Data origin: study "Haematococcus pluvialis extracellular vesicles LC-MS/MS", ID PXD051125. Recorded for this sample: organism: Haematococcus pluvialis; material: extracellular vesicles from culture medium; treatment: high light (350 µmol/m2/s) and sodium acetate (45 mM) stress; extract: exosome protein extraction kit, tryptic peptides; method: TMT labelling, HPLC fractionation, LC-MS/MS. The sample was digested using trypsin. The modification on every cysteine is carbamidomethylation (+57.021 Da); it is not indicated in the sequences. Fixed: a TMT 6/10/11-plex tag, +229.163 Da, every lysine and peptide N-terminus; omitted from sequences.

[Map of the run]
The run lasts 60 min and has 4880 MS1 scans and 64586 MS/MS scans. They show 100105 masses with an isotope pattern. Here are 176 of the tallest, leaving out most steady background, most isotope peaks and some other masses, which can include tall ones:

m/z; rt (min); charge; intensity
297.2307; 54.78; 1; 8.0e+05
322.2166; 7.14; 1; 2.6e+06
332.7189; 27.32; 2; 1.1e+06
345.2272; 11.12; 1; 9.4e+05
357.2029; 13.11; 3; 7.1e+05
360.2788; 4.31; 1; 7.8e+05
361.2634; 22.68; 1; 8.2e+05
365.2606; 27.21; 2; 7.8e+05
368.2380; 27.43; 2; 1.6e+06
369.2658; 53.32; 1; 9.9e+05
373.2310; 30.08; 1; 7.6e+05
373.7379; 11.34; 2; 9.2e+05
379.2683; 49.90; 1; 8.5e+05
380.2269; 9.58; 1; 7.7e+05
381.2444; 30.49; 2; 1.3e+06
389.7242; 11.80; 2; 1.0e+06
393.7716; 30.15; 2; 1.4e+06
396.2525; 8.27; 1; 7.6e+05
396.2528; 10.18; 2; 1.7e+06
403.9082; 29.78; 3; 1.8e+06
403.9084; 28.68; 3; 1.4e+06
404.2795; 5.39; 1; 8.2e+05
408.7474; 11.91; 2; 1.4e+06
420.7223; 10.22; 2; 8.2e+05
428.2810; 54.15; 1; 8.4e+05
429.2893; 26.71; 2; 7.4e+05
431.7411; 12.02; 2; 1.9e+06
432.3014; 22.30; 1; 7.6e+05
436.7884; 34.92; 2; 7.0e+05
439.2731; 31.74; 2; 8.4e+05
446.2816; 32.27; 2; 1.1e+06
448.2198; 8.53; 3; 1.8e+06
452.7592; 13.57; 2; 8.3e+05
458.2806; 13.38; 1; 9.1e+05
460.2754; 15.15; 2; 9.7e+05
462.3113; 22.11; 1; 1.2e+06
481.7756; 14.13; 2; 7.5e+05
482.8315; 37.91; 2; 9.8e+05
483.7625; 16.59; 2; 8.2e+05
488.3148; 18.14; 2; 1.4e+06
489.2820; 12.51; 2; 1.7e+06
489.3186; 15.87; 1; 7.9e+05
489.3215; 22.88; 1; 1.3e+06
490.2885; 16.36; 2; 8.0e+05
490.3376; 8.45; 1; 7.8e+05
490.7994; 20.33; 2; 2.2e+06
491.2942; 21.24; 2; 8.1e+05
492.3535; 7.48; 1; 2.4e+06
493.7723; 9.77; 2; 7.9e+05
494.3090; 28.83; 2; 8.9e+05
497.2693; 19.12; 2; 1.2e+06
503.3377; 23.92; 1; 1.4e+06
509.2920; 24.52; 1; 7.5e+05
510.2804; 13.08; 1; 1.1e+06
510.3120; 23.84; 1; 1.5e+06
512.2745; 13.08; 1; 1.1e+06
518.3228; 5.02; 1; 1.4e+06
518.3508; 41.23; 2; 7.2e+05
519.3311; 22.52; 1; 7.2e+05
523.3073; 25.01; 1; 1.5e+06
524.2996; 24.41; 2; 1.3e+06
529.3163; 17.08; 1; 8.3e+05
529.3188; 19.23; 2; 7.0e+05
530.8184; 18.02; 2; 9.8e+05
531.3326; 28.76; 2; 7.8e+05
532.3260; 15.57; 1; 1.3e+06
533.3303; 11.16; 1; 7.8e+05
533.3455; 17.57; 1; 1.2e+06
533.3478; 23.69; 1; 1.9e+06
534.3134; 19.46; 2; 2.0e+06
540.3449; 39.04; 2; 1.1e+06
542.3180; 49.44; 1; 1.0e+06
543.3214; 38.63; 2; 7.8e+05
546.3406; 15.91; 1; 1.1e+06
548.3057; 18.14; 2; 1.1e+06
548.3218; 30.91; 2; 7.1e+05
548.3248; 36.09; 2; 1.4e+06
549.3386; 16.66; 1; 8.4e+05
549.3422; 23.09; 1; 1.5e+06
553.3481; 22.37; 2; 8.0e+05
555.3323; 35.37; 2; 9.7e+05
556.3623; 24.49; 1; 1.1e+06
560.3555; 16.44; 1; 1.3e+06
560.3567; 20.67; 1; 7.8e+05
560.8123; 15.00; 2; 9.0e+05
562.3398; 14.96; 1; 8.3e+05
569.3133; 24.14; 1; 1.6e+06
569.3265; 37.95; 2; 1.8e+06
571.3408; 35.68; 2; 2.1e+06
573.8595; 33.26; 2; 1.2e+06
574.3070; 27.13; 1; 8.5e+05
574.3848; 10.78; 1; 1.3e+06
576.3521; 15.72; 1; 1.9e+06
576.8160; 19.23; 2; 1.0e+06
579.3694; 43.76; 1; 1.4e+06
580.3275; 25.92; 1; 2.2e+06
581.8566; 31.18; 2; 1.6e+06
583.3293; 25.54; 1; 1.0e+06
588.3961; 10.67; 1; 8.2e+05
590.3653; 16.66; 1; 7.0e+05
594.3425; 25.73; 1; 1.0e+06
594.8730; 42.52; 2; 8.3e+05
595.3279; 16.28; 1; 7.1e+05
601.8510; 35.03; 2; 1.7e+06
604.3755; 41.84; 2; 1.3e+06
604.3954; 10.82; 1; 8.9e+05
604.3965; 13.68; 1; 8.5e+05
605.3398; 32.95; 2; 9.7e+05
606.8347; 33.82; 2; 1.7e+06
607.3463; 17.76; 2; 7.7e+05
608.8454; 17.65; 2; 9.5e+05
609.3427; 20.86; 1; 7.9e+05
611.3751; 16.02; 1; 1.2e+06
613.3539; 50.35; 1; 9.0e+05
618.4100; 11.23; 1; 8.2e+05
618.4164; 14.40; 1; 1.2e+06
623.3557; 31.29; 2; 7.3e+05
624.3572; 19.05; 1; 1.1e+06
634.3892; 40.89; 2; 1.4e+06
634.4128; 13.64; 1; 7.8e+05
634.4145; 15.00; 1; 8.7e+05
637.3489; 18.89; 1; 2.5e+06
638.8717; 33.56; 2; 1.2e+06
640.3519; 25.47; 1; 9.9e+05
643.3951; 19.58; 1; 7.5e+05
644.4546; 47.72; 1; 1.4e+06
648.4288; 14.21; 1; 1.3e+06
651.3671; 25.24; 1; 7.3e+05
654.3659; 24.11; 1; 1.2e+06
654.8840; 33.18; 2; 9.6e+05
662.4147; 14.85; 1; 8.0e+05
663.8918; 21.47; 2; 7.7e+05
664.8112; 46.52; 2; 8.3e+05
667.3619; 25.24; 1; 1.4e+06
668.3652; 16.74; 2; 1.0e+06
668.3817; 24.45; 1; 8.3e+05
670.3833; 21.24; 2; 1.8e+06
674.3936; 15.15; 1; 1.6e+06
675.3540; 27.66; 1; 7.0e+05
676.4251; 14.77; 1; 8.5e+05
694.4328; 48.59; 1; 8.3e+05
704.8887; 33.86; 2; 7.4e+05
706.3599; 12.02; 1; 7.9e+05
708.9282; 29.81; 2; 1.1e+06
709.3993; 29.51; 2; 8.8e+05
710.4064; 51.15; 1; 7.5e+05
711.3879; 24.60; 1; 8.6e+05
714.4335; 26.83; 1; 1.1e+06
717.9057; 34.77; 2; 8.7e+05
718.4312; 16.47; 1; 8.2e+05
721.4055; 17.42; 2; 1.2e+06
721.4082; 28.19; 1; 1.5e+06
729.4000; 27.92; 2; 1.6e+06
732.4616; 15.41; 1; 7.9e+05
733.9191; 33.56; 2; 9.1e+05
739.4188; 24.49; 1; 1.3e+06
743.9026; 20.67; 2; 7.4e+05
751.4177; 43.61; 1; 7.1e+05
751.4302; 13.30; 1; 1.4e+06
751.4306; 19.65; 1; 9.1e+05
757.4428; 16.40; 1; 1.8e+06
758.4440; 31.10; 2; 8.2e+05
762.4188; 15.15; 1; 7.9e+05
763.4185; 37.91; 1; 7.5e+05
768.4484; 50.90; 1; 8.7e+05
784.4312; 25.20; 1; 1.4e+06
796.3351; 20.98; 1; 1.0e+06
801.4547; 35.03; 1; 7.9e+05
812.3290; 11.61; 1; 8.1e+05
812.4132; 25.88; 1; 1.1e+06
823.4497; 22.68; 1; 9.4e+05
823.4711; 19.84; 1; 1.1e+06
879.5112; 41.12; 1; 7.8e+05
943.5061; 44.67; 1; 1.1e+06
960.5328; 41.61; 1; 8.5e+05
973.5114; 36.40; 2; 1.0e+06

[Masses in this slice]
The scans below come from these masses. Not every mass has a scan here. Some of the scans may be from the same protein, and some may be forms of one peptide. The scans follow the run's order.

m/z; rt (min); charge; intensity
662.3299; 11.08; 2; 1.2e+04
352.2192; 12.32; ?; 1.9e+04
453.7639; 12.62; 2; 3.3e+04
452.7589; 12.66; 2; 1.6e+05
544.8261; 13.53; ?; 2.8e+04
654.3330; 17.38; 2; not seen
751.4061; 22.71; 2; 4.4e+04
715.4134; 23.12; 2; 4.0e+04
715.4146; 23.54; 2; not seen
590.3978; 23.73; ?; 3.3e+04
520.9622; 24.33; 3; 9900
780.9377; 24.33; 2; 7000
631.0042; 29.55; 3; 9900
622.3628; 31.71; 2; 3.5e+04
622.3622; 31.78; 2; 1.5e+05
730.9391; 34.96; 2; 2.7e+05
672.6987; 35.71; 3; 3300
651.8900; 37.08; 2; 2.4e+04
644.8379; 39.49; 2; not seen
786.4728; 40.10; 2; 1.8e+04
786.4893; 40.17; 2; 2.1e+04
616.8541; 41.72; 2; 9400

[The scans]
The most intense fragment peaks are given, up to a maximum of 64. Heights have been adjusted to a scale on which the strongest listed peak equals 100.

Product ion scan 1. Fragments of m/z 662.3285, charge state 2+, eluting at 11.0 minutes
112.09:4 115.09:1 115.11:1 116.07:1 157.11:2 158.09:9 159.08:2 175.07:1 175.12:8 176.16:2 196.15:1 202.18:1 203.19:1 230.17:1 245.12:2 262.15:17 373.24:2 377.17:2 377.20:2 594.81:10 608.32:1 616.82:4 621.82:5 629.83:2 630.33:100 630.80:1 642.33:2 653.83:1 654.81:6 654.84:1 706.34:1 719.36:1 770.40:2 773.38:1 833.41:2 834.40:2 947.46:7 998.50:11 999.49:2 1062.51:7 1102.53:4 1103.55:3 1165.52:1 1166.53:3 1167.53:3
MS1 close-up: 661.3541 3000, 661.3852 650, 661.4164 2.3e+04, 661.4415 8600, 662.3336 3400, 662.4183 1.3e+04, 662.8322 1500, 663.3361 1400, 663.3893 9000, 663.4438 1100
Candidates: {"M(+15.99)NNTQIDSR": 0.99}
Source protein: CSD-domain-containing protein (HaLaN_14767, A0A699ZQ55, Haematococcus lacustris)
Ions assigned: y1+ +R at 175.12 | y2+ +S at 262.15 | y3+ +D at 377.17 | y6+ +TQI at 719.36 | y7+ +N at 833.41 | y8+ +N at 947.46 | b1+ +M(+15.99) at 377.20 | b4+ +NNT at 706.34 | b5+ +Q at 834.40 | b7+ +ID at 1062.51 | y1-H2O+ at 157.11 | y1-NH3+ at 158.09 | y2-NH3+ at 245.12 | b4-CH4SO+ at 642.33 | b5-CH4SO+ at 770.40 | b7-CH4SO+ at 998.50 | p-CH4SO++ at 630.33 | immonium R-NH3 at 112.09

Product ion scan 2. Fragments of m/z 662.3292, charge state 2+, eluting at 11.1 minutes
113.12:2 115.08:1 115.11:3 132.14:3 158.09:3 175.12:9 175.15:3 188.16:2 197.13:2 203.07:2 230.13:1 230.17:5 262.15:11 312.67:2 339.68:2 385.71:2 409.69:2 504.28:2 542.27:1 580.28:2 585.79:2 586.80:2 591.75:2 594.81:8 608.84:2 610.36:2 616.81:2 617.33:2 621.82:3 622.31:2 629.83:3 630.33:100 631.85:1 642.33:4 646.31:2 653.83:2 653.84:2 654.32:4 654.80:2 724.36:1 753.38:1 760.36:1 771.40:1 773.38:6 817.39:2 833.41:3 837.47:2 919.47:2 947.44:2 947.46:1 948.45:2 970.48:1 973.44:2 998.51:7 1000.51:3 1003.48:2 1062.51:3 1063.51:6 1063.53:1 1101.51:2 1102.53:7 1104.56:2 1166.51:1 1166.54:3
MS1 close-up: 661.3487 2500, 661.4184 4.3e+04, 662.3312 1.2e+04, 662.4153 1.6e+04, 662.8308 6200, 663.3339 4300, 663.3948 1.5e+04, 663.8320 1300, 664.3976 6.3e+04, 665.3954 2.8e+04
The same precursor as scan 1 and at about the same time. The peaks in common include scan 1's b7+, y1+, y2+, y7+ and y8+.
Candidates: {"M(+15.99)NNTQIDSR": 0.90}
Source protein: CSD-domain-containing protein (HaLaN_14767, A0A699ZQ55, Haematococcus lacustris)
Ions assigned: y1+ +R at 175.12 | y2+ +S at 262.15 | y7+ at 833.41 | y8+ +N at 947.46 | b7+ at 1062.51 | y1-NH3+ at 158.09 | b7-CH4SO+ at 998.51 | p-CH4SO++ at 630.33 | p-NH3++ at 653.83 | tag ion at 230.17

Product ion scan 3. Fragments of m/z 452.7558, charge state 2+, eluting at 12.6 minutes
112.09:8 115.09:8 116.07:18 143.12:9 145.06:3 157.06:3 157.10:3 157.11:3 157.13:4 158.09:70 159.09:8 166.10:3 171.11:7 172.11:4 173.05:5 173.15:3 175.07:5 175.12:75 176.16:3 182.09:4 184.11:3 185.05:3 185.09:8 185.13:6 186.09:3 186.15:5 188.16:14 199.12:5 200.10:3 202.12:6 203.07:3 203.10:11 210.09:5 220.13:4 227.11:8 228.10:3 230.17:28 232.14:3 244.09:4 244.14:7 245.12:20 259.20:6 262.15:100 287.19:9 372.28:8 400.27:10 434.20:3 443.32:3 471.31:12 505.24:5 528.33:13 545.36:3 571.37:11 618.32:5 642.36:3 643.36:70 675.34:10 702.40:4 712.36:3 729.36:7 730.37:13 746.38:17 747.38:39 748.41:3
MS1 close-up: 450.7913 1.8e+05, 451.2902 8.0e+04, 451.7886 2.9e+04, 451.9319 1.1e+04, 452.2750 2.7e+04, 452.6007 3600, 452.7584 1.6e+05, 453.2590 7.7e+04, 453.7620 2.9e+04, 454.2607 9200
Candidates: {"GLAGDSR": 0.80}
Source protein: Vacuolar protein sorting-associated protein 35 (HaLaN_22185, A0A699ZZP8, Haematococcus lacustris), if the peptide is right
Ions assigned: y1+ +R at 175.12 | y2+ +S at 262.15 | y4+ +GD at 434.20 | y5+ +A at 505.24 | y6+ +L at 618.32 | b1+ +G at 287.19 | b2+ +L at 400.27 | b3+ +A at 471.31 | b4+ +G at 528.33 | b5+ +D at 643.36 | y1-H2O+ at 157.11 | y1-NH3+ at 158.09 | y2-H2O+ at 244.14 | y2-NH3+ at 245.12 | a1+ at 259.20 | a2+ at 372.28 | a3+ at 443.32 | internal GD-CO at 145.06 | internal LA-CO at 157.13 | internal GD at 173.05 | internal DS-CO at 175.07 | internal DS-H2O at 185.05 | internal LA at 185.13 | internal DS at 203.07 | internal AGD at 244.09 | immonium R-NH3 at 112.09 | tag ion at 230.17

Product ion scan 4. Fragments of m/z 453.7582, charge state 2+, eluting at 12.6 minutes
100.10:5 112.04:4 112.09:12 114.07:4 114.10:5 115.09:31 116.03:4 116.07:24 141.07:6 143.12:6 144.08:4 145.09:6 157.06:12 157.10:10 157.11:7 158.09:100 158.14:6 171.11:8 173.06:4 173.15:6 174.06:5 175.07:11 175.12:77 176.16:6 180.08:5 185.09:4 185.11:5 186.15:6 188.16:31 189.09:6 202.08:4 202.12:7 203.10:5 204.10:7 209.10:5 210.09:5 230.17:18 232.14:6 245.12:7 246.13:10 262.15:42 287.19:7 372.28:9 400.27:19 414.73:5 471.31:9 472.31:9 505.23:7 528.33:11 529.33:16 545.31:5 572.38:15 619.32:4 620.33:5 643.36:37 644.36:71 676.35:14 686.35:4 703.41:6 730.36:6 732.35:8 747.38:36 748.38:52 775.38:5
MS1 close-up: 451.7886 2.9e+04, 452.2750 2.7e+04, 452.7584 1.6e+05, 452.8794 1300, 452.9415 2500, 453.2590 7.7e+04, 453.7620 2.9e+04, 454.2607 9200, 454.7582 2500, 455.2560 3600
Candidates: {"GLAGDSR at M+2": 0.98}
Source protein: Vacuolar protein sorting-associated protein 35 (HaLaN_22185, A0A699ZZP8, Haematococcus lacustris)
Ions assigned: y1+ +R at 175.12 | y2+ +S at 262.15 | y5+ +AGD at 505.23 | b1+ +G at 287.19 | b2+ +L at 400.27 | b3+ +A at 471.31 | b4+ +G at 528.33 | b5+ +D at 643.36 | y1-H2O+ at 157.11 | y1-NH3+ at 158.09 | y2-NH3+ at 245.12 | a2+ at 372.28 | immonium R-NH3 at 112.09 | tag ion at 230.17 | b4+ isotope at 529.33 | b5+ isotope at 644.36

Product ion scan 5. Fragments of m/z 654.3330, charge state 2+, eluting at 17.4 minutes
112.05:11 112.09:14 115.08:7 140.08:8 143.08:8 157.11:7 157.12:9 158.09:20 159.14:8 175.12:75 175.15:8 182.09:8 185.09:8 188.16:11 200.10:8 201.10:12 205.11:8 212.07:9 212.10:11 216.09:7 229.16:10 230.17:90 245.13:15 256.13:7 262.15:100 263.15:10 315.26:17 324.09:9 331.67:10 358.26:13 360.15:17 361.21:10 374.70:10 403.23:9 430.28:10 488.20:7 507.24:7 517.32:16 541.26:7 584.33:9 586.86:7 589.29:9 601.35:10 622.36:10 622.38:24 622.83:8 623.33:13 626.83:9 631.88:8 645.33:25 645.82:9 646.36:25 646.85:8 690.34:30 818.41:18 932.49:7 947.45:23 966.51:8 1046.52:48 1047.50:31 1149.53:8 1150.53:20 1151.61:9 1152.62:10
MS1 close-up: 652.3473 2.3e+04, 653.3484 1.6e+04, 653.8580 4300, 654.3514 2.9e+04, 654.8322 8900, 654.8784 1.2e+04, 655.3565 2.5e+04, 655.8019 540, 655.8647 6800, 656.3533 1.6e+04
Relative to scan 1, the neutral mass is about 15.99 Da lighter. Recurring here: scan 1's y1+, y2+ and y8+. Moved by the same mass: scan 1's b1+ to 361.21, b4+ to 690.34, b5+ to 818.41, b7+ to 1046.52.
Candidates: {"MNNTQIDSR": 0.99}
Source protein: CSD-domain-containing protein (HaLaN_14767, A0A699ZQ55, Haematococcus lacustris)
Ions assigned: y1+ +R at 175.12 | y2+ +S at 262.15 | y8+ at 947.45 | b1+ +M at 361.21 | b3+ +NN at 589.29 | b4+ +T at 690.34 | b5+ +Q at 818.41 | b7+ +ID at 1046.52 | y1-H2O+ at 157.11 | y1-NH3+ at 158.09 | y2-NH3+ at 245.13 | y3-NH3+ at 360.15 | p-H2O++ at 645.33 | p-NH3++ at 645.82 | immonium R-NH3 at 112.09 | tag ion at 230.17

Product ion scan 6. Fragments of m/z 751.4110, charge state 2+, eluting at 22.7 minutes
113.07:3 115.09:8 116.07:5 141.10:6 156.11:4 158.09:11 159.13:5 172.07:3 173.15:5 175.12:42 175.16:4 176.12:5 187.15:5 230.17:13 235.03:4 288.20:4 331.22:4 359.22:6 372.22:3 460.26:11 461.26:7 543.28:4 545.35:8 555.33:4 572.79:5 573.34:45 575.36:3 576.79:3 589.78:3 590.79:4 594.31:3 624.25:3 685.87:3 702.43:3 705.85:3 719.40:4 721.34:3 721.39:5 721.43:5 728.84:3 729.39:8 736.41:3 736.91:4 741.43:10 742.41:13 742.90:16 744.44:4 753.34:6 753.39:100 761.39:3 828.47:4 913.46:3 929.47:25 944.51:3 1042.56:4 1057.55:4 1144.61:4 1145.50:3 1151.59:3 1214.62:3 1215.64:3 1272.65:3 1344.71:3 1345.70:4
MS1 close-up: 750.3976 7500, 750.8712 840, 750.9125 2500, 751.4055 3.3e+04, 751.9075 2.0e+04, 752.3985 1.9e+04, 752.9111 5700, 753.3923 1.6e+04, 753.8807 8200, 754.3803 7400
Candidates: {"ETLPASNNGTLR": 0.85}
Source protein: C2 Aida-type domain-containing protein (HaLaN_13888, A0A699Z6T0, Haematococcus lacustris)
Ions assigned: y1+ +R at 175.12 | y2+ +L at 288.20 | y7+ at 761.39 | y9+ +PA at 929.47 | y10+ +L at 1042.56 | b1+ +E at 359.22 | b2+ +T at 460.26 | b3+ +L at 573.34 | b5+ +PA at 741.43 | b6+ +S at 828.47 | b10+ at 1214.62 | y1-NH3+ at 158.09 | y3-NH3+ at 372.22 | y5-NH3+ at 543.28 | b3-H2O+ at 555.33 | a1+ at 331.22 | a3+ at 545.35 | p-H2O++ at 742.41 | p-NH3++ at 742.90 | internal NG at 172.07 | tag ion at 230.17 | b10+ isotope at 1215.64

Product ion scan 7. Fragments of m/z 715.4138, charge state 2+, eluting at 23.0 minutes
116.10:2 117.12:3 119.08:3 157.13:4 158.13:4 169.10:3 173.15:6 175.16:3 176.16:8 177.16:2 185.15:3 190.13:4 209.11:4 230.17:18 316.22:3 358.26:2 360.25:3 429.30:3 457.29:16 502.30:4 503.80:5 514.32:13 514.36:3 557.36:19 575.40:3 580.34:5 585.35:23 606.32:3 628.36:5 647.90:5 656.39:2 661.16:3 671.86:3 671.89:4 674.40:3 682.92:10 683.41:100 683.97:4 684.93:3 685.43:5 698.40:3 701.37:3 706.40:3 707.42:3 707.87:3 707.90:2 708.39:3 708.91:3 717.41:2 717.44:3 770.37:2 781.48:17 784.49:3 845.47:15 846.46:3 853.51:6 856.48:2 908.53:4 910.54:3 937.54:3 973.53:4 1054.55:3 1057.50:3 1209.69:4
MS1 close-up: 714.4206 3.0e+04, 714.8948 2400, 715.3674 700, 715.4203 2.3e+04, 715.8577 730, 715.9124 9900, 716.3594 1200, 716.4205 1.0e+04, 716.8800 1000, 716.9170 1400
Candidates: {"NLGAPPAGM(+15.99)K": 0.99}
Source protein: Hydroxyproline O-arabinosyltransferase-like domain-containing protein (HaLaN_32648, A0A6A0AK25, Haematococcus lacustris)
Ions assigned: y3+ +GM(+15.99)K at 580.34 | y6+ +PPA at 845.47 | y8+ +GA at 973.53 | b2+ +NL at 457.29 | b3+ +G at 514.32 | b4+ +A at 585.35 | b9+ at 1054.55 | y1-H2O+ at 358.26 | y6-CH4SO+ at 781.48 | a1+ at 316.22 | a2+ at 429.30 | a4+ at 557.36 | p-CH4SO++ at 683.41 | p-H2O++ at 706.40

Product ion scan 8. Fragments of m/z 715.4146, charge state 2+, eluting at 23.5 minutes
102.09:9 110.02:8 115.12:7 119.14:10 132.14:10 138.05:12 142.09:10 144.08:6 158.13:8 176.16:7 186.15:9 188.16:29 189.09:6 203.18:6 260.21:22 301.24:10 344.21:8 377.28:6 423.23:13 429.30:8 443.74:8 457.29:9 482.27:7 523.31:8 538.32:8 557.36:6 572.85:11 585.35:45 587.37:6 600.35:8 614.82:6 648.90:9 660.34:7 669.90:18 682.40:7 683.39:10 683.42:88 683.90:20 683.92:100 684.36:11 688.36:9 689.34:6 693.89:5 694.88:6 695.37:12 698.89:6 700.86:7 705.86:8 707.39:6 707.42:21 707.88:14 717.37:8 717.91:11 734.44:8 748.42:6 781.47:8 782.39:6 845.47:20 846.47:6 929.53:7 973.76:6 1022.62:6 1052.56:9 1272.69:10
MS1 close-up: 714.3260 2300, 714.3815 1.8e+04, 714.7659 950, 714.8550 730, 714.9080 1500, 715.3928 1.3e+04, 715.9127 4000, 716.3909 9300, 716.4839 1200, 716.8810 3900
Same precursor as scan 7. The peaks in common include scan 7's b2+, b4+ and y6+.
Candidates: {"NLGAPPAGM(+15.99)K": 0.99}
Source protein: Hydroxyproline O-arabinosyltransferase-like domain-containing protein (HaLaN_32648, A0A6A0AK25, Haematococcus lacustris)
Ions assigned: y2+ +M(+15.99)K at 523.31 | y5+ +PAG at 748.42 | y6+ +P at 845.47 | y6++ at 423.23 | b1+ +N at 344.21 | b2+ +L at 457.29 | b4+ +GA at 585.35 | b5+ +P at 682.40 | y4-CH4SO+ at 587.37 | y6-CH4SO+ at 781.47 | a2+ at 429.30 | a4+ at 557.36

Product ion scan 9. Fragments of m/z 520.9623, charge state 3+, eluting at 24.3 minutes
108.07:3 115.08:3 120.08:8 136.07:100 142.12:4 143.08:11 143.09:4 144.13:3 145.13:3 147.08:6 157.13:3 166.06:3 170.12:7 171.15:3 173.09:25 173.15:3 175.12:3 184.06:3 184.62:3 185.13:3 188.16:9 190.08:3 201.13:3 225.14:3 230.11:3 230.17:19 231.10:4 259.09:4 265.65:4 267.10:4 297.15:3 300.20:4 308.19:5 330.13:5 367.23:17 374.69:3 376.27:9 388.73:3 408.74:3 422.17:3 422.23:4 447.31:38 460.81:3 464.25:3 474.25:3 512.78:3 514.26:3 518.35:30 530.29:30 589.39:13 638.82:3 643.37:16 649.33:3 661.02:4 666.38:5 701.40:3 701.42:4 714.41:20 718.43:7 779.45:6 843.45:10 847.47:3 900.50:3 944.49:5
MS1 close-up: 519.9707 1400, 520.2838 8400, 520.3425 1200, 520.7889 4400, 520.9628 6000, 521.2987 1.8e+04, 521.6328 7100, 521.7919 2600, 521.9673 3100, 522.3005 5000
Candidates: {"HYLAEEAAAK": 0.99}
Source protein: Hydroxyproline O-arabinosyltransferase-like domain-containing protein (HaLaN_32648, A0A6A0AK25, Haematococcus lacustris)
Ions assigned: y1+ +K at 376.27 | y2+ +A at 447.31 | y3+ +A at 518.35 | y4+ +A at 589.39 | y5+ +E at 718.43 | y6+ +E at 847.47 | b1+ +H at 367.23 | b2+ +Y at 530.29 | b2++ at 265.65 | b3+ +L at 643.37 | b4+ +A at 714.41 | b5+ +E at 843.45 | b5++ at 422.23 | y5-NH3+ at 701.40 | y7-H2O+ at 900.50 | internal AA-CO at 115.08 | internal AA at 143.08 | internal EE-CO at 231.10 | internal EE at 259.09 | internal AEE at 330.13 | immonium Y at 136.07 | tag ion at 230.17

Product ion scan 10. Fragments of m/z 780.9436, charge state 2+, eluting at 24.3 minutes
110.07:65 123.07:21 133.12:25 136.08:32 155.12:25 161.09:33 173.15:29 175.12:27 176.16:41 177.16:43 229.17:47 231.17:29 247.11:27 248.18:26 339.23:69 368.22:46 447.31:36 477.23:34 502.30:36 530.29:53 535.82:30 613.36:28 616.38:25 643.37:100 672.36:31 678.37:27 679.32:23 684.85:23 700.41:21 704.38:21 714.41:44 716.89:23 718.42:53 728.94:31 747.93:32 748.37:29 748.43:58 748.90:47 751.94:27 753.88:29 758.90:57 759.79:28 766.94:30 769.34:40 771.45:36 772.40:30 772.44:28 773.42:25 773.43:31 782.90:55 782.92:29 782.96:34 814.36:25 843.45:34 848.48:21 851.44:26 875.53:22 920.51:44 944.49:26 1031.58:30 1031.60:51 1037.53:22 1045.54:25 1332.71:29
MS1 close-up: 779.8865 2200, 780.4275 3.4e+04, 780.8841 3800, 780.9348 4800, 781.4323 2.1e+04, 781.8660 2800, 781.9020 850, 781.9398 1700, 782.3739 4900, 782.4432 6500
Same neutral mass as scan 9, in a different charge state and at about the same time. The peaks in common include that scan's b2+, b3+, b4+, b5+, y2+ and y5+.
Candidates: {"HYLAEEAAAK": 0.95}
Source protein: Hydroxyproline O-arabinosyltransferase-like domain-containing protein (HaLaN_32648, A0A6A0AK25, Haematococcus lacustris)
Ions assigned: y2+ +AK at 447.31 | y5+ +EAA at 718.42 | y8+ +LAE at 1031.60 | b2+ +HY at 530.29 | b3+ +L at 643.37 | b4+ +A at 714.41 | b5+ +E at 843.45 | y5-H2O+ at 700.41 | a1+ at 339.23 | a2+ at 502.30 | internal YLAE at 477.23 | immonium H at 110.07 | immonium Y at 136.08

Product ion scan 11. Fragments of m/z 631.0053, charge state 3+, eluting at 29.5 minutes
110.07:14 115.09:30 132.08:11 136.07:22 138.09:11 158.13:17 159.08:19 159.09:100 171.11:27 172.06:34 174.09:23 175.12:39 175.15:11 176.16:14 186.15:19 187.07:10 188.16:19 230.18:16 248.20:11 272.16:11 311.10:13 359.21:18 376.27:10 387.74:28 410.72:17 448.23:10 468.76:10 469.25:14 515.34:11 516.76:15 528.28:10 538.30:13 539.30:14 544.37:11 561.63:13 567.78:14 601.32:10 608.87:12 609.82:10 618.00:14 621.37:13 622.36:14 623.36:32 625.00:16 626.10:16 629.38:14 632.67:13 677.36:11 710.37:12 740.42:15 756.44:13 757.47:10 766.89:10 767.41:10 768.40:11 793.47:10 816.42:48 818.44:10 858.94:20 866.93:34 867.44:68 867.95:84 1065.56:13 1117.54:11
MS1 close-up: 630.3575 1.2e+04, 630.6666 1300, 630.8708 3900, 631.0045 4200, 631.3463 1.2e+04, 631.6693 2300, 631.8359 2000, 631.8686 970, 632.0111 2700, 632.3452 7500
Candidates: none found

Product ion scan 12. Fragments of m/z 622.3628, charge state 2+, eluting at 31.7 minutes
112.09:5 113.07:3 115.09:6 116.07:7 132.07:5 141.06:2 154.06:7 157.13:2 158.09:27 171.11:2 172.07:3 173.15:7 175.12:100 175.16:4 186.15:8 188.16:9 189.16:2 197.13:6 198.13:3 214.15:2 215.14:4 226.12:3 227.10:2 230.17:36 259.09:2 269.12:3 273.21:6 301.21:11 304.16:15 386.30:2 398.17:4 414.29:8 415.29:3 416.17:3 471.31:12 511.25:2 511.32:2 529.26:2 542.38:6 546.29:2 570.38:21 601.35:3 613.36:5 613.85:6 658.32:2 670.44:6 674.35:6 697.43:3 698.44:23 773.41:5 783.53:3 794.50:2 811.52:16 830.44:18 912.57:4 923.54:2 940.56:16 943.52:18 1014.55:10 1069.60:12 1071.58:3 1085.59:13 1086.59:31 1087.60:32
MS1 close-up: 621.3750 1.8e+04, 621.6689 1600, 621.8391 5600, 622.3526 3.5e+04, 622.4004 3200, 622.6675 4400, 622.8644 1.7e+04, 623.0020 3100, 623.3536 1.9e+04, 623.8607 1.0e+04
Candidates: {"ALGVQLEER": 0.99}
Source protein: 3-phosphoshikimate 1-carboxyvinyltransferase (HaLaN_03900, A0A699YI23, Haematococcus lacustris)
Ions assigned: y1+ +R at 175.12 | y2+ +E at 304.16 | y4+ +LE at 546.29 | y5+ +Q at 674.35 | y6+ +V at 773.41 | y7+ +G at 830.44 | y8+ +L at 943.52 | b1+ +A at 301.21 | b2+ +L at 414.29 | b3+ +G at 471.31 | b4+ +V at 570.38 | b5+ +Q at 698.44 | b6+ +L at 811.52 | b7+ +E at 940.56 | b8+ +E at 1069.60 | y1-NH3+ at 158.09 | y4-NH3+ at 529.26 | b6-NH3+ at 794.50 | b7-NH3+ at 923.54 | a1+ at 273.21 | a2+ at 386.30 | a4+ at 542.38 | a5+ at 670.44 | a7+ at 912.57 | p-H2O++ at 613.36 | p-NH3++ at 613.85 | internal LG at 171.11 | internal EE at 259.09 | immonium R-NH3 at 112.09 | tag ion at 230.17

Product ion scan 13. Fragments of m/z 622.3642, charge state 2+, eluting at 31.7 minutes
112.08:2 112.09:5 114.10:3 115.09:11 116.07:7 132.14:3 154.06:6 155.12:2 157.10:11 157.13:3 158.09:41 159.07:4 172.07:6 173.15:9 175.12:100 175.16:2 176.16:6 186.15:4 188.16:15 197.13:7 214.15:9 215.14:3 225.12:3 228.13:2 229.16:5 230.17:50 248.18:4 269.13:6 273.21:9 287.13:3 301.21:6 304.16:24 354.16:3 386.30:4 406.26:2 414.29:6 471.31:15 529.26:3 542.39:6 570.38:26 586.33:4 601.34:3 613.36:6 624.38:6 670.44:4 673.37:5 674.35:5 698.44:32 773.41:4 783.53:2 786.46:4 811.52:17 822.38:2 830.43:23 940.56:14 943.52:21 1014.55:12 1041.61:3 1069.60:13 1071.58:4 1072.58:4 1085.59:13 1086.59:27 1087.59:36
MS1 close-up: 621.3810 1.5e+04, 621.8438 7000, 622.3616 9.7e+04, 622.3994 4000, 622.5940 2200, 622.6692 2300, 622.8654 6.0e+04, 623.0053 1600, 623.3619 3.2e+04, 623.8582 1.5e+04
The same precursor as scan 12 and at about the same time. Recurring here: scan 12's b7+, b8+, y1+, y2+, y5+, y6+, y7+ and y8+.
Candidates: {"ALGVQLEER": 0.99}
Source protein: 3-phosphoshikimate 1-carboxyvinyltransferase (HaLaN_03900, A0A699YI23, Haematococcus lacustris)
Ions assigned: y1+ +R at 175.12 | y2+ +E at 304.16 | y5+ +QLE at 674.35 | y6+ +V at 773.41 | y7+ +G at 830.43 | y8+ +L at 943.52 | b1+ +A at 301.21 | b2+ +L at 414.29 | b3+ +G at 471.31 | b4+ +V at 570.38 | b5+ +Q at 698.44 | b6+ +L at 811.52 | b7+ +E at 940.56 | b8+ +E at 1069.60 | y1-NH3+ at 158.09 | y2-NH3+ at 287.13 | y4-NH3+ at 529.26 | a1+ at 273.21 | a2+ at 386.30 | a4+ at 542.39 | a5+ at 670.44 | a6+ at 783.53 | a8+ at 1041.61 | p-H2O++ at 613.36 | internal GV at 157.10 | internal VQ at 228.13 | immonium R-NH3 at 112.09 | tag ion at 230.17

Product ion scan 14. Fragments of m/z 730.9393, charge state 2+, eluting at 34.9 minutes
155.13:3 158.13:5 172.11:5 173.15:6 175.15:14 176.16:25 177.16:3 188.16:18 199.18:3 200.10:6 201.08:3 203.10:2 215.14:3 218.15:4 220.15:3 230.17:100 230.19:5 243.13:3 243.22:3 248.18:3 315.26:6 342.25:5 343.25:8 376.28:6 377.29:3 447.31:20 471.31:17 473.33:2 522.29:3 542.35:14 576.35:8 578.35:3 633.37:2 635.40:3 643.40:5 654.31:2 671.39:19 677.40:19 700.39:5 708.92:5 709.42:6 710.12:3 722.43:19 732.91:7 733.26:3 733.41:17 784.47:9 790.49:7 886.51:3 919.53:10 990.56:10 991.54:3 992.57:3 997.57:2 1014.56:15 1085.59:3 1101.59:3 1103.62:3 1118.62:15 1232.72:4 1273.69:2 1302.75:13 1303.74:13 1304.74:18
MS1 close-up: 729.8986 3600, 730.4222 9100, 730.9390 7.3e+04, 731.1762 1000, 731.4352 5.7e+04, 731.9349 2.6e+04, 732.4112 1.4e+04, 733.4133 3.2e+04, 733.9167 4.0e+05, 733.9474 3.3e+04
Candidates: {"LQAELTEAK": 0.99}
Source protein: Uncharacterized protein (HaLaN_17091, A0A699ZBI0, Haematococcus lacustris)
Ions assigned: y1+ +K at 376.28 | y2+ +A at 447.31 | y3+ +E at 576.35 | y4+ +T at 677.40 | y5+ +L at 790.49 | y6+ +E at 919.53 | y7+ +A at 990.56 | y8+ +Q at 1118.62 | b1+ +L at 343.25 | b2+ +Q at 471.31 | b3+ +A at 542.35 | b4+ +E at 671.39 | b5+ +L at 784.47 | b7+ +TE at 1014.56 | b8+ +A at 1085.59 | y8-NH3+ at 1101.59 | a1+ at 315.26 | a4+ at 643.40 | p-NH3++ at 722.43 | tag ion at 230.17

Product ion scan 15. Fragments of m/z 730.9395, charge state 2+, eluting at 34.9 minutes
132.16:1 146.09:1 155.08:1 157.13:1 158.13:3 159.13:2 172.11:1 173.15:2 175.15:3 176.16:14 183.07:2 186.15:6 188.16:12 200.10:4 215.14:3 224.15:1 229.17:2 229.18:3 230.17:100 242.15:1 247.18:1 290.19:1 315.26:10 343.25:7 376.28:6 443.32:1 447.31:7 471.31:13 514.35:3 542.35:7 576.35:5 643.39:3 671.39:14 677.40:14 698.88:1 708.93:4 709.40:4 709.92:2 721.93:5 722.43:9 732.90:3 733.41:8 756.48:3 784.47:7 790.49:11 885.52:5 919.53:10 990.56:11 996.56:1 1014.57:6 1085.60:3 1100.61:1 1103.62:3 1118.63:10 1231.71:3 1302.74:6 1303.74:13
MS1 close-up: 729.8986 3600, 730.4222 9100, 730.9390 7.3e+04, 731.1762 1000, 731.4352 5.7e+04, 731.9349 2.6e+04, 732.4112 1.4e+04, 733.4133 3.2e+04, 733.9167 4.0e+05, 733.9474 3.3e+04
Same precursor as scan 14 and at about the same time. Recurring here: scan 14's y1+, y2+, y3+, y4+, y5+, y6+, y7+ and y8+.
Candidates: {"LQAELTEAK": 0.99}
Source protein: Uncharacterized protein (HaLaN_17091, A0A699ZBI0, Haematococcus lacustris)
Ions assigned: y1+ +K at 376.28 | y2+ +A at 447.31 | y3+ +E at 576.35 | y4+ +T at 677.40 | y5+ +L at 790.49 | y6+ +E at 919.53 | y7+ +A at 990.56 | y8+ +Q at 1118.63 | b1+ +L at 343.25 | b2+ +Q at 471.31 | b3+ +A at 542.35 | b4+ +E at 671.39 | b5+ +L at 784.47 | b6+ +T at 885.52 | b7+ +E at 1014.57 | b8+ +A at 1085.60 | y8-H2O+ at 1100.61 | b7-H2O+ at 996.56 | a1+ at 315.26 | a2+ at 443.32 | a3+ at 514.35 | a4+ at 643.39 | a5+ at 756.48 | p-H2O++ at 721.93 | p-NH3++ at 722.43 | internal QA-CO at 172.11 | internal QA at 200.10 | internal LT at 215.14 | tag ion at 230.17

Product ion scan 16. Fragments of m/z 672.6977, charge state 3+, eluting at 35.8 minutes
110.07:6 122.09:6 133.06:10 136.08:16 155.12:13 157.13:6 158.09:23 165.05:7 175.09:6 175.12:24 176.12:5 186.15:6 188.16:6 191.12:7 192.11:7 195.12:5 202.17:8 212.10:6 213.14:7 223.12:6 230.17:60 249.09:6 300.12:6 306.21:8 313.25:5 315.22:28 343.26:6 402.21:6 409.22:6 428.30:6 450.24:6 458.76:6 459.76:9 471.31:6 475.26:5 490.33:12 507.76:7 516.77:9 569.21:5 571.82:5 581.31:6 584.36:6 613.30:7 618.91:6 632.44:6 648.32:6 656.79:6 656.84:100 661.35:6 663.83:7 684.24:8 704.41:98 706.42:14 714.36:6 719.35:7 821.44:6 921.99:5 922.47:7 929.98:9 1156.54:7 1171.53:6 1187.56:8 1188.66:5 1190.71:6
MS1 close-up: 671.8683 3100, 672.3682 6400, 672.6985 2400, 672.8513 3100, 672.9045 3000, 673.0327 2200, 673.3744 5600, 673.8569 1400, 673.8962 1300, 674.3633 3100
Candidates: {"FLVDPPSDGDDPKR": 0.90}
Source protein: Uncharacterized protein (HaLaN_13392, A0A699ZCE3, Haematococcus lacustris)
Ions assigned: y1+ +R at 175.12 | y3++ +PK at 315.22 | y6++ +GDD at 458.76 | y10++ at 656.84 | y11++ +D at 714.36 | b2+ +FL at 490.33 | b4+ +VD at 704.41 | y1-NH3+ at 158.09 | y6-NH3++ at 450.24 | y7-NH3++ at 507.76 | y10-NH3++ at 648.32 | internal PSD at 300.12 | internal PPSDGD at 569.21 | tag ion at 230.17

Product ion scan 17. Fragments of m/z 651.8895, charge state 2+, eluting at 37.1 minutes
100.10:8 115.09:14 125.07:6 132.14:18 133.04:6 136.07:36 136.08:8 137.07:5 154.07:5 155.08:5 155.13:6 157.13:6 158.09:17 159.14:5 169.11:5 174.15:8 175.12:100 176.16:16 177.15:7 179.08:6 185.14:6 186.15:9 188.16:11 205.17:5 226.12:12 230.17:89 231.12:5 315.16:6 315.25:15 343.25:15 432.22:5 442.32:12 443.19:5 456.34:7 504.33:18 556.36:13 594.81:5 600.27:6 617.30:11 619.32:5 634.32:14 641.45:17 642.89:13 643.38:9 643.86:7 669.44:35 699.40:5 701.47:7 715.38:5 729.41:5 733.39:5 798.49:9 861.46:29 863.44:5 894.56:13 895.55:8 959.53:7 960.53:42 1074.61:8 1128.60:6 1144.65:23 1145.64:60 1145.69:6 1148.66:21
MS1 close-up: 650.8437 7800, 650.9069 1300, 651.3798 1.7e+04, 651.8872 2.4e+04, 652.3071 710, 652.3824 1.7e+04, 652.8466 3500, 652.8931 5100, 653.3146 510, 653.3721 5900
Candidates: {"LVGGLPQAYR": 0.99}
Source protein: Glycosyltransferase (HaLaN_17143, A0A699ZKF4, Haematococcus lacustris)
Ions assigned: y1+ +R at 175.12 | y5+ at 634.32 | y8+ +GGL at 861.46 | y9+ +V at 960.53 | b1+ +L at 343.25 | b2+ +V at 442.32 | b4+ +GG at 556.36 | b5+ +L at 669.44 | b7+ +PQ at 894.56 | y1-NH3+ at 158.09 | y5-NH3+ at 617.30 | a1+ at 315.25 | a5+ at 641.45 | p-H2O++ at 642.89 | p-NH3++ at 643.38 | internal PQ at 226.12 | immonium Y at 136.07 | tag ion at 230.17

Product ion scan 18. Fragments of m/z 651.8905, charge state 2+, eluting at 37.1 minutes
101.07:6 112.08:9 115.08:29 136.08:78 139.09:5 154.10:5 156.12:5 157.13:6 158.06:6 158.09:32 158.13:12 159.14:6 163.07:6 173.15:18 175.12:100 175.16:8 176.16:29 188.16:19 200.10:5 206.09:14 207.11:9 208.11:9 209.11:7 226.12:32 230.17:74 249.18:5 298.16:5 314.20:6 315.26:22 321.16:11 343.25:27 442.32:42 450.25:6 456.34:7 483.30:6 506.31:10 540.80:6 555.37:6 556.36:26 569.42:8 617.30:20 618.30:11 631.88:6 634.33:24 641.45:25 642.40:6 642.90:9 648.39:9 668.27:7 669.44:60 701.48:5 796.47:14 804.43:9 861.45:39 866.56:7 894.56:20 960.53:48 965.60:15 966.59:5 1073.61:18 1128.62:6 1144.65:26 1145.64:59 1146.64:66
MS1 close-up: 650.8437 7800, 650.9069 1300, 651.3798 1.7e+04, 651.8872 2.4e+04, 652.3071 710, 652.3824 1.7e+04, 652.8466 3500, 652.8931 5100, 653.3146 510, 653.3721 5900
Same precursor as scan 17 and at about the same time. Recurring here: that scan's b2+, b4+, b5+, b7+, y1+, y5+, y8+ and y9+.
Candidates: {"LVGGLPQAYR": 0.99}
Source protein: Glycosyltransferase (HaLaN_17143, A0A699ZKF4, Haematococcus lacustris)
Ions assigned: y1+ +R at 175.12 | y5+ at 634.33 | y7+ +GL at 804.43 | y8+ +G at 861.45 | y9+ +V at 960.53 | b1+ +L at 343.25 | b2+ +V at 442.32 | b4+ +GG at 556.36 | b5+ +L at 669.44 | b7+ +PQ at 894.56 | b8+ +A at 965.60 | y1-NH3+ at 158.09 | y2-NH3+ at 321.16 | y5-NH3+ at 617.30 | a1+ at 315.26 | a5+ at 641.45 | a7+ at 866.56 | internal QA at 200.10 | internal PQ at 226.12 | immonium Q at 101.07 | immonium Y at 136.08 | tag ion at 230.17

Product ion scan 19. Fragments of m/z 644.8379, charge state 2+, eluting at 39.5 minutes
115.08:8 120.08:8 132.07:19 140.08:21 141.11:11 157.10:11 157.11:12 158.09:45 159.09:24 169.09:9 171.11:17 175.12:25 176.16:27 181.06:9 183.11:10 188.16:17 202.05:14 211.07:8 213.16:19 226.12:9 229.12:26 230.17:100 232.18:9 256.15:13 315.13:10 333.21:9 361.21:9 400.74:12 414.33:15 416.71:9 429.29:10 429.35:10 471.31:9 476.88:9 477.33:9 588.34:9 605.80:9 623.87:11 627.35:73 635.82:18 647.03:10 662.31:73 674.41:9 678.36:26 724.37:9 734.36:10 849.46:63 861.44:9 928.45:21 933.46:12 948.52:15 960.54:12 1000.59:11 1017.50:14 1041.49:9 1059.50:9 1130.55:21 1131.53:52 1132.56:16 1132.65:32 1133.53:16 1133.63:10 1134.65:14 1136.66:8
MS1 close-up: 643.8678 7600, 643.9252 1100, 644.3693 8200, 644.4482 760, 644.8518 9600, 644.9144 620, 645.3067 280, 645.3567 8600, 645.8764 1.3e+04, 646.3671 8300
Candidates: {"MWDLGGQPR": 0.95}
Source protein: ARF-related small GTPase (HaLaN_14078, A0A699Z7M1, Haematococcus lacustris)
Ions assigned: y1+ +R at 175.12 | y6+ at 627.35 | y8+ +WD at 928.45 | b1+ +M at 361.21 | b3+ +WD at 662.31 | b7+ at 1017.50 | y1-H2O+ at 157.11 | y1-NH3+ at 158.09 | y7-H2O+ at 724.37 | a1+ at 333.21 | p-H2O++ at 635.82 | immonium W at 159.09 | tag ion at 230.17

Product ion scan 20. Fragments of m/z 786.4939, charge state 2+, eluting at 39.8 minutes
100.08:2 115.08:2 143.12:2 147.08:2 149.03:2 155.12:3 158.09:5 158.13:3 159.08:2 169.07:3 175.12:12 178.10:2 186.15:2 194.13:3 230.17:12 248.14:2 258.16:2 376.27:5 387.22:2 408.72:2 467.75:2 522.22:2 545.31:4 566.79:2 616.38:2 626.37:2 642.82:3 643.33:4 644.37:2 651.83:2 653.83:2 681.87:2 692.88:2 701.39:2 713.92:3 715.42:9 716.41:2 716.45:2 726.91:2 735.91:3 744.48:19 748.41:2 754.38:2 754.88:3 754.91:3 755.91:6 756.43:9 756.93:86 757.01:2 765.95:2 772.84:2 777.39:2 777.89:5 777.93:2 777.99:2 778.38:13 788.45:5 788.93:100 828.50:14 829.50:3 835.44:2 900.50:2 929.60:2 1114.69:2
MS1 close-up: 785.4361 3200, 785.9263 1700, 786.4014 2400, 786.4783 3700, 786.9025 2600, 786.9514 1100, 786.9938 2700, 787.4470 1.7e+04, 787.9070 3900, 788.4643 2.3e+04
Candidates: {"VESVAIPASIK": 0.90}
Source protein: GST N-terminal domain-containing protein (HaLaN_14046, A0A699Z4B8, Haematococcus lacustris)
Ions assigned: y1+ +K at 376.27 | y5+ at 744.48 | y9+ at 1114.69 | b3+ +VES at 545.31 | b4+ +V at 644.37 | b5+ +A at 715.42 | b6+ +I at 828.50 | b4-H2O+ at 626.37 | a4+ at 616.38 | p-NH3++ at 777.99

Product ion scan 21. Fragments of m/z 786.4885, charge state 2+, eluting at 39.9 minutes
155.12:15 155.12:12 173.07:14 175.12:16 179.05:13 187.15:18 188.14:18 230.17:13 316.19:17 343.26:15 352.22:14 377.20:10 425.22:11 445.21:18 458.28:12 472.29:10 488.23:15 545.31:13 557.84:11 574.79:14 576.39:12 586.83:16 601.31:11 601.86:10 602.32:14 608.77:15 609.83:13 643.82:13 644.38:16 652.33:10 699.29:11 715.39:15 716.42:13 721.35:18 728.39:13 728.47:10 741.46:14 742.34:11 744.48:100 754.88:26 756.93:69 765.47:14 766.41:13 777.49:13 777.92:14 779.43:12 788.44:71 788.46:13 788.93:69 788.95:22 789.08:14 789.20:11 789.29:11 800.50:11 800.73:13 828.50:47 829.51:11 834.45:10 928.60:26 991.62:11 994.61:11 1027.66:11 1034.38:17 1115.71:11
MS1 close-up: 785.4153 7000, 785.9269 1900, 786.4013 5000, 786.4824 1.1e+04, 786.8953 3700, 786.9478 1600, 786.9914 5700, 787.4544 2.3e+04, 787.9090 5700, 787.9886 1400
Same precursor as scan 20 and at about the same time. The peaks in common include scan 20's b3+, b4+, b6+ and y5+.
Candidates: {"VESVAIPASIK": 0.99}
Source protein: GST N-terminal domain-containing protein (HaLaN_14046, A0A699Z4B8, Haematococcus lacustris)
Ions assigned: y3+ +SIK at 576.39 | y5+ +PA at 744.48 | y7+ +AI at 928.60 | y8+ +V at 1027.66 | b2+ +VE at 458.28 | b3+ +S at 545.31 | b4+ +V at 644.38 | b6+ +AI at 828.50 | a6+ at 800.50 | tag ion at 230.17

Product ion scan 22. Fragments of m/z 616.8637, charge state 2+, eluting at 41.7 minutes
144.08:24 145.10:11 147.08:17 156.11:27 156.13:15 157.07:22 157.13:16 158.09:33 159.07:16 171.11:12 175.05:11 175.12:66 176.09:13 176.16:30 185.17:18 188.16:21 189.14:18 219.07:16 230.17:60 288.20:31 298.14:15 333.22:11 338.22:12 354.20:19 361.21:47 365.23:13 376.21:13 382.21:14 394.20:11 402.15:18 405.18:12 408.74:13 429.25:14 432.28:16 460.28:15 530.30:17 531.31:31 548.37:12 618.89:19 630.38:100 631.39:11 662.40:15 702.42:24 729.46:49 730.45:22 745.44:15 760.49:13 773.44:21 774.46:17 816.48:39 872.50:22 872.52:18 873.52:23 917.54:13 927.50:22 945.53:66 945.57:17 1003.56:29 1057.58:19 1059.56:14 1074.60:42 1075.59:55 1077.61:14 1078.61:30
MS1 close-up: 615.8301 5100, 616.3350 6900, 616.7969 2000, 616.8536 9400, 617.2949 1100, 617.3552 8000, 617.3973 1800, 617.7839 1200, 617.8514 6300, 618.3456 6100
Candidates: {"MVAVVSELR": 0.99}
Source protein: 3-phosphoshikimate 1-carboxyvinyltransferase (HaLaN_03900, A0A699YI23, Haematococcus lacustris)
Ions assigned: y1+ +R at 175.12 | y2+ +L at 288.20 | y6+ at 702.42 | y7+ +A at 773.44 | y8+ +V at 872.52 | b1+ +M at 361.21 | b2+ +V at 460.28 | b3+ +A at 531.31 | b4+ +V at 630.38 | b5+ +V at 729.46 | b6+ +S at 816.48 | b7+ +E at 945.53 | y1-NH3+ at 158.09 | b7-H2O+ at 927.50 | a1+ at 333.22 | a2+ at 432.28 | tag ion at 230.17

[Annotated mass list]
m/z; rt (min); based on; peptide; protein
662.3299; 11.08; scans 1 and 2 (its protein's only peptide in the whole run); M(+15.99)NNTQIDSR; CSD-domain-containing protein (A0A699ZQ55) (rests on one peptide)
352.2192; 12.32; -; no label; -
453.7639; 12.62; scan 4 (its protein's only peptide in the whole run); GLAGDSR at M+2; Vacuolar protein sorting-associated protein 35 (A0A699ZZP8) (rests on one peptide)
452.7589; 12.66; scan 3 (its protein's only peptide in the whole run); GLAGDSR (uncertain); Vacuolar protein sorting-associated protein 35 (A0A699ZZP8), if the peptide is right (rests on one peptide)
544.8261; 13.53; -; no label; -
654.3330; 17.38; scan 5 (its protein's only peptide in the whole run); MNNTQIDSR; CSD-domain-containing protein (A0A699ZQ55) (rests on one peptide)
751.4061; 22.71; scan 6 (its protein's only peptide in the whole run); ETLPASNNGTLR; C2 Aida-type domain-containing protein (A0A699Z6T0) (rests on one peptide)
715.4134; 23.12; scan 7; NLGAPPAGM(+15.99)K; Hydroxyproline O-arabinosyltransferase-like domain-containing protein (A0A6A0AK25)
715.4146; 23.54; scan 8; NLGAPPAGM(+15.99)K; Hydroxyproline O-arabinosyltransferase-like domain-containing protein (A0A6A0AK25)
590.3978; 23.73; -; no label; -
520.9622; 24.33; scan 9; HYLAEEAAAK; Hydroxyproline O-arabinosyltransferase-like domain-containing protein (A0A6A0AK25)
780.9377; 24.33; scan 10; HYLAEEAAAK; Hydroxyproline O-arabinosyltransferase-like domain-containing protein (A0A6A0AK25)
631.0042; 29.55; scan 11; no label; -
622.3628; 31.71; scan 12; ALGVQLEER; 3-phosphoshikimate 1-carboxyvinyltransferase (A0A699YI23)
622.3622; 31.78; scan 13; ALGVQLEER; 3-phosphoshikimate 1-carboxyvinyltransferase (A0A699YI23)
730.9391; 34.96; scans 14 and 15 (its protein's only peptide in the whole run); LQAELTEAK; Uncharacterized protein (A0A699ZBI0) (rests on one peptide)
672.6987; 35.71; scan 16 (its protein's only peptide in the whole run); FLVDPPSDGDDPKR; Uncharacterized protein (A0A699ZCE3) (rests on one peptide)
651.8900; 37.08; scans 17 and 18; LVGGLPQAYR; Glycosyltransferase (A0A699ZKF4)
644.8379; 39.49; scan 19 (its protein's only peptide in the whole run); MWDLGGQPR; ARF-related small GTPase (A0A699Z7M1) (rests on one peptide)
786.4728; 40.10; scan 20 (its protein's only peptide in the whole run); VESVAIPASIK; GST N-terminal domain-containing protein (A0A699Z4B8) (rests on one peptide)
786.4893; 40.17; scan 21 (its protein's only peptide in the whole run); VESVAIPASIK; GST N-terminal domain-containing protein (A0A699Z4B8) (rests on one peptide)
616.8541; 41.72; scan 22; MVAVVSELR; 3-phosphoshikimate 1-carboxyvinyltransferase (A0A699YI23)

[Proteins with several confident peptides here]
- Scans 7, 8, 9 and 10: 2 peptides of Hydroxyproline O-arabinosyltransferase-like domain-containing protein (HaLaN_32648, A0A6A0AK25, Haematococcus lacustris). These scans cover residues 59-68 and 109-118 of its 122 residues.
- Scans 12, 13 and 22: 2 peptides of 3-phosphoshikimate 1-carboxyvinyltransferase (HaLaN_03900, A0A699YI23, Haematococcus lacustris). These scans cover residues 191-199 and 413-421 of its 494 residues.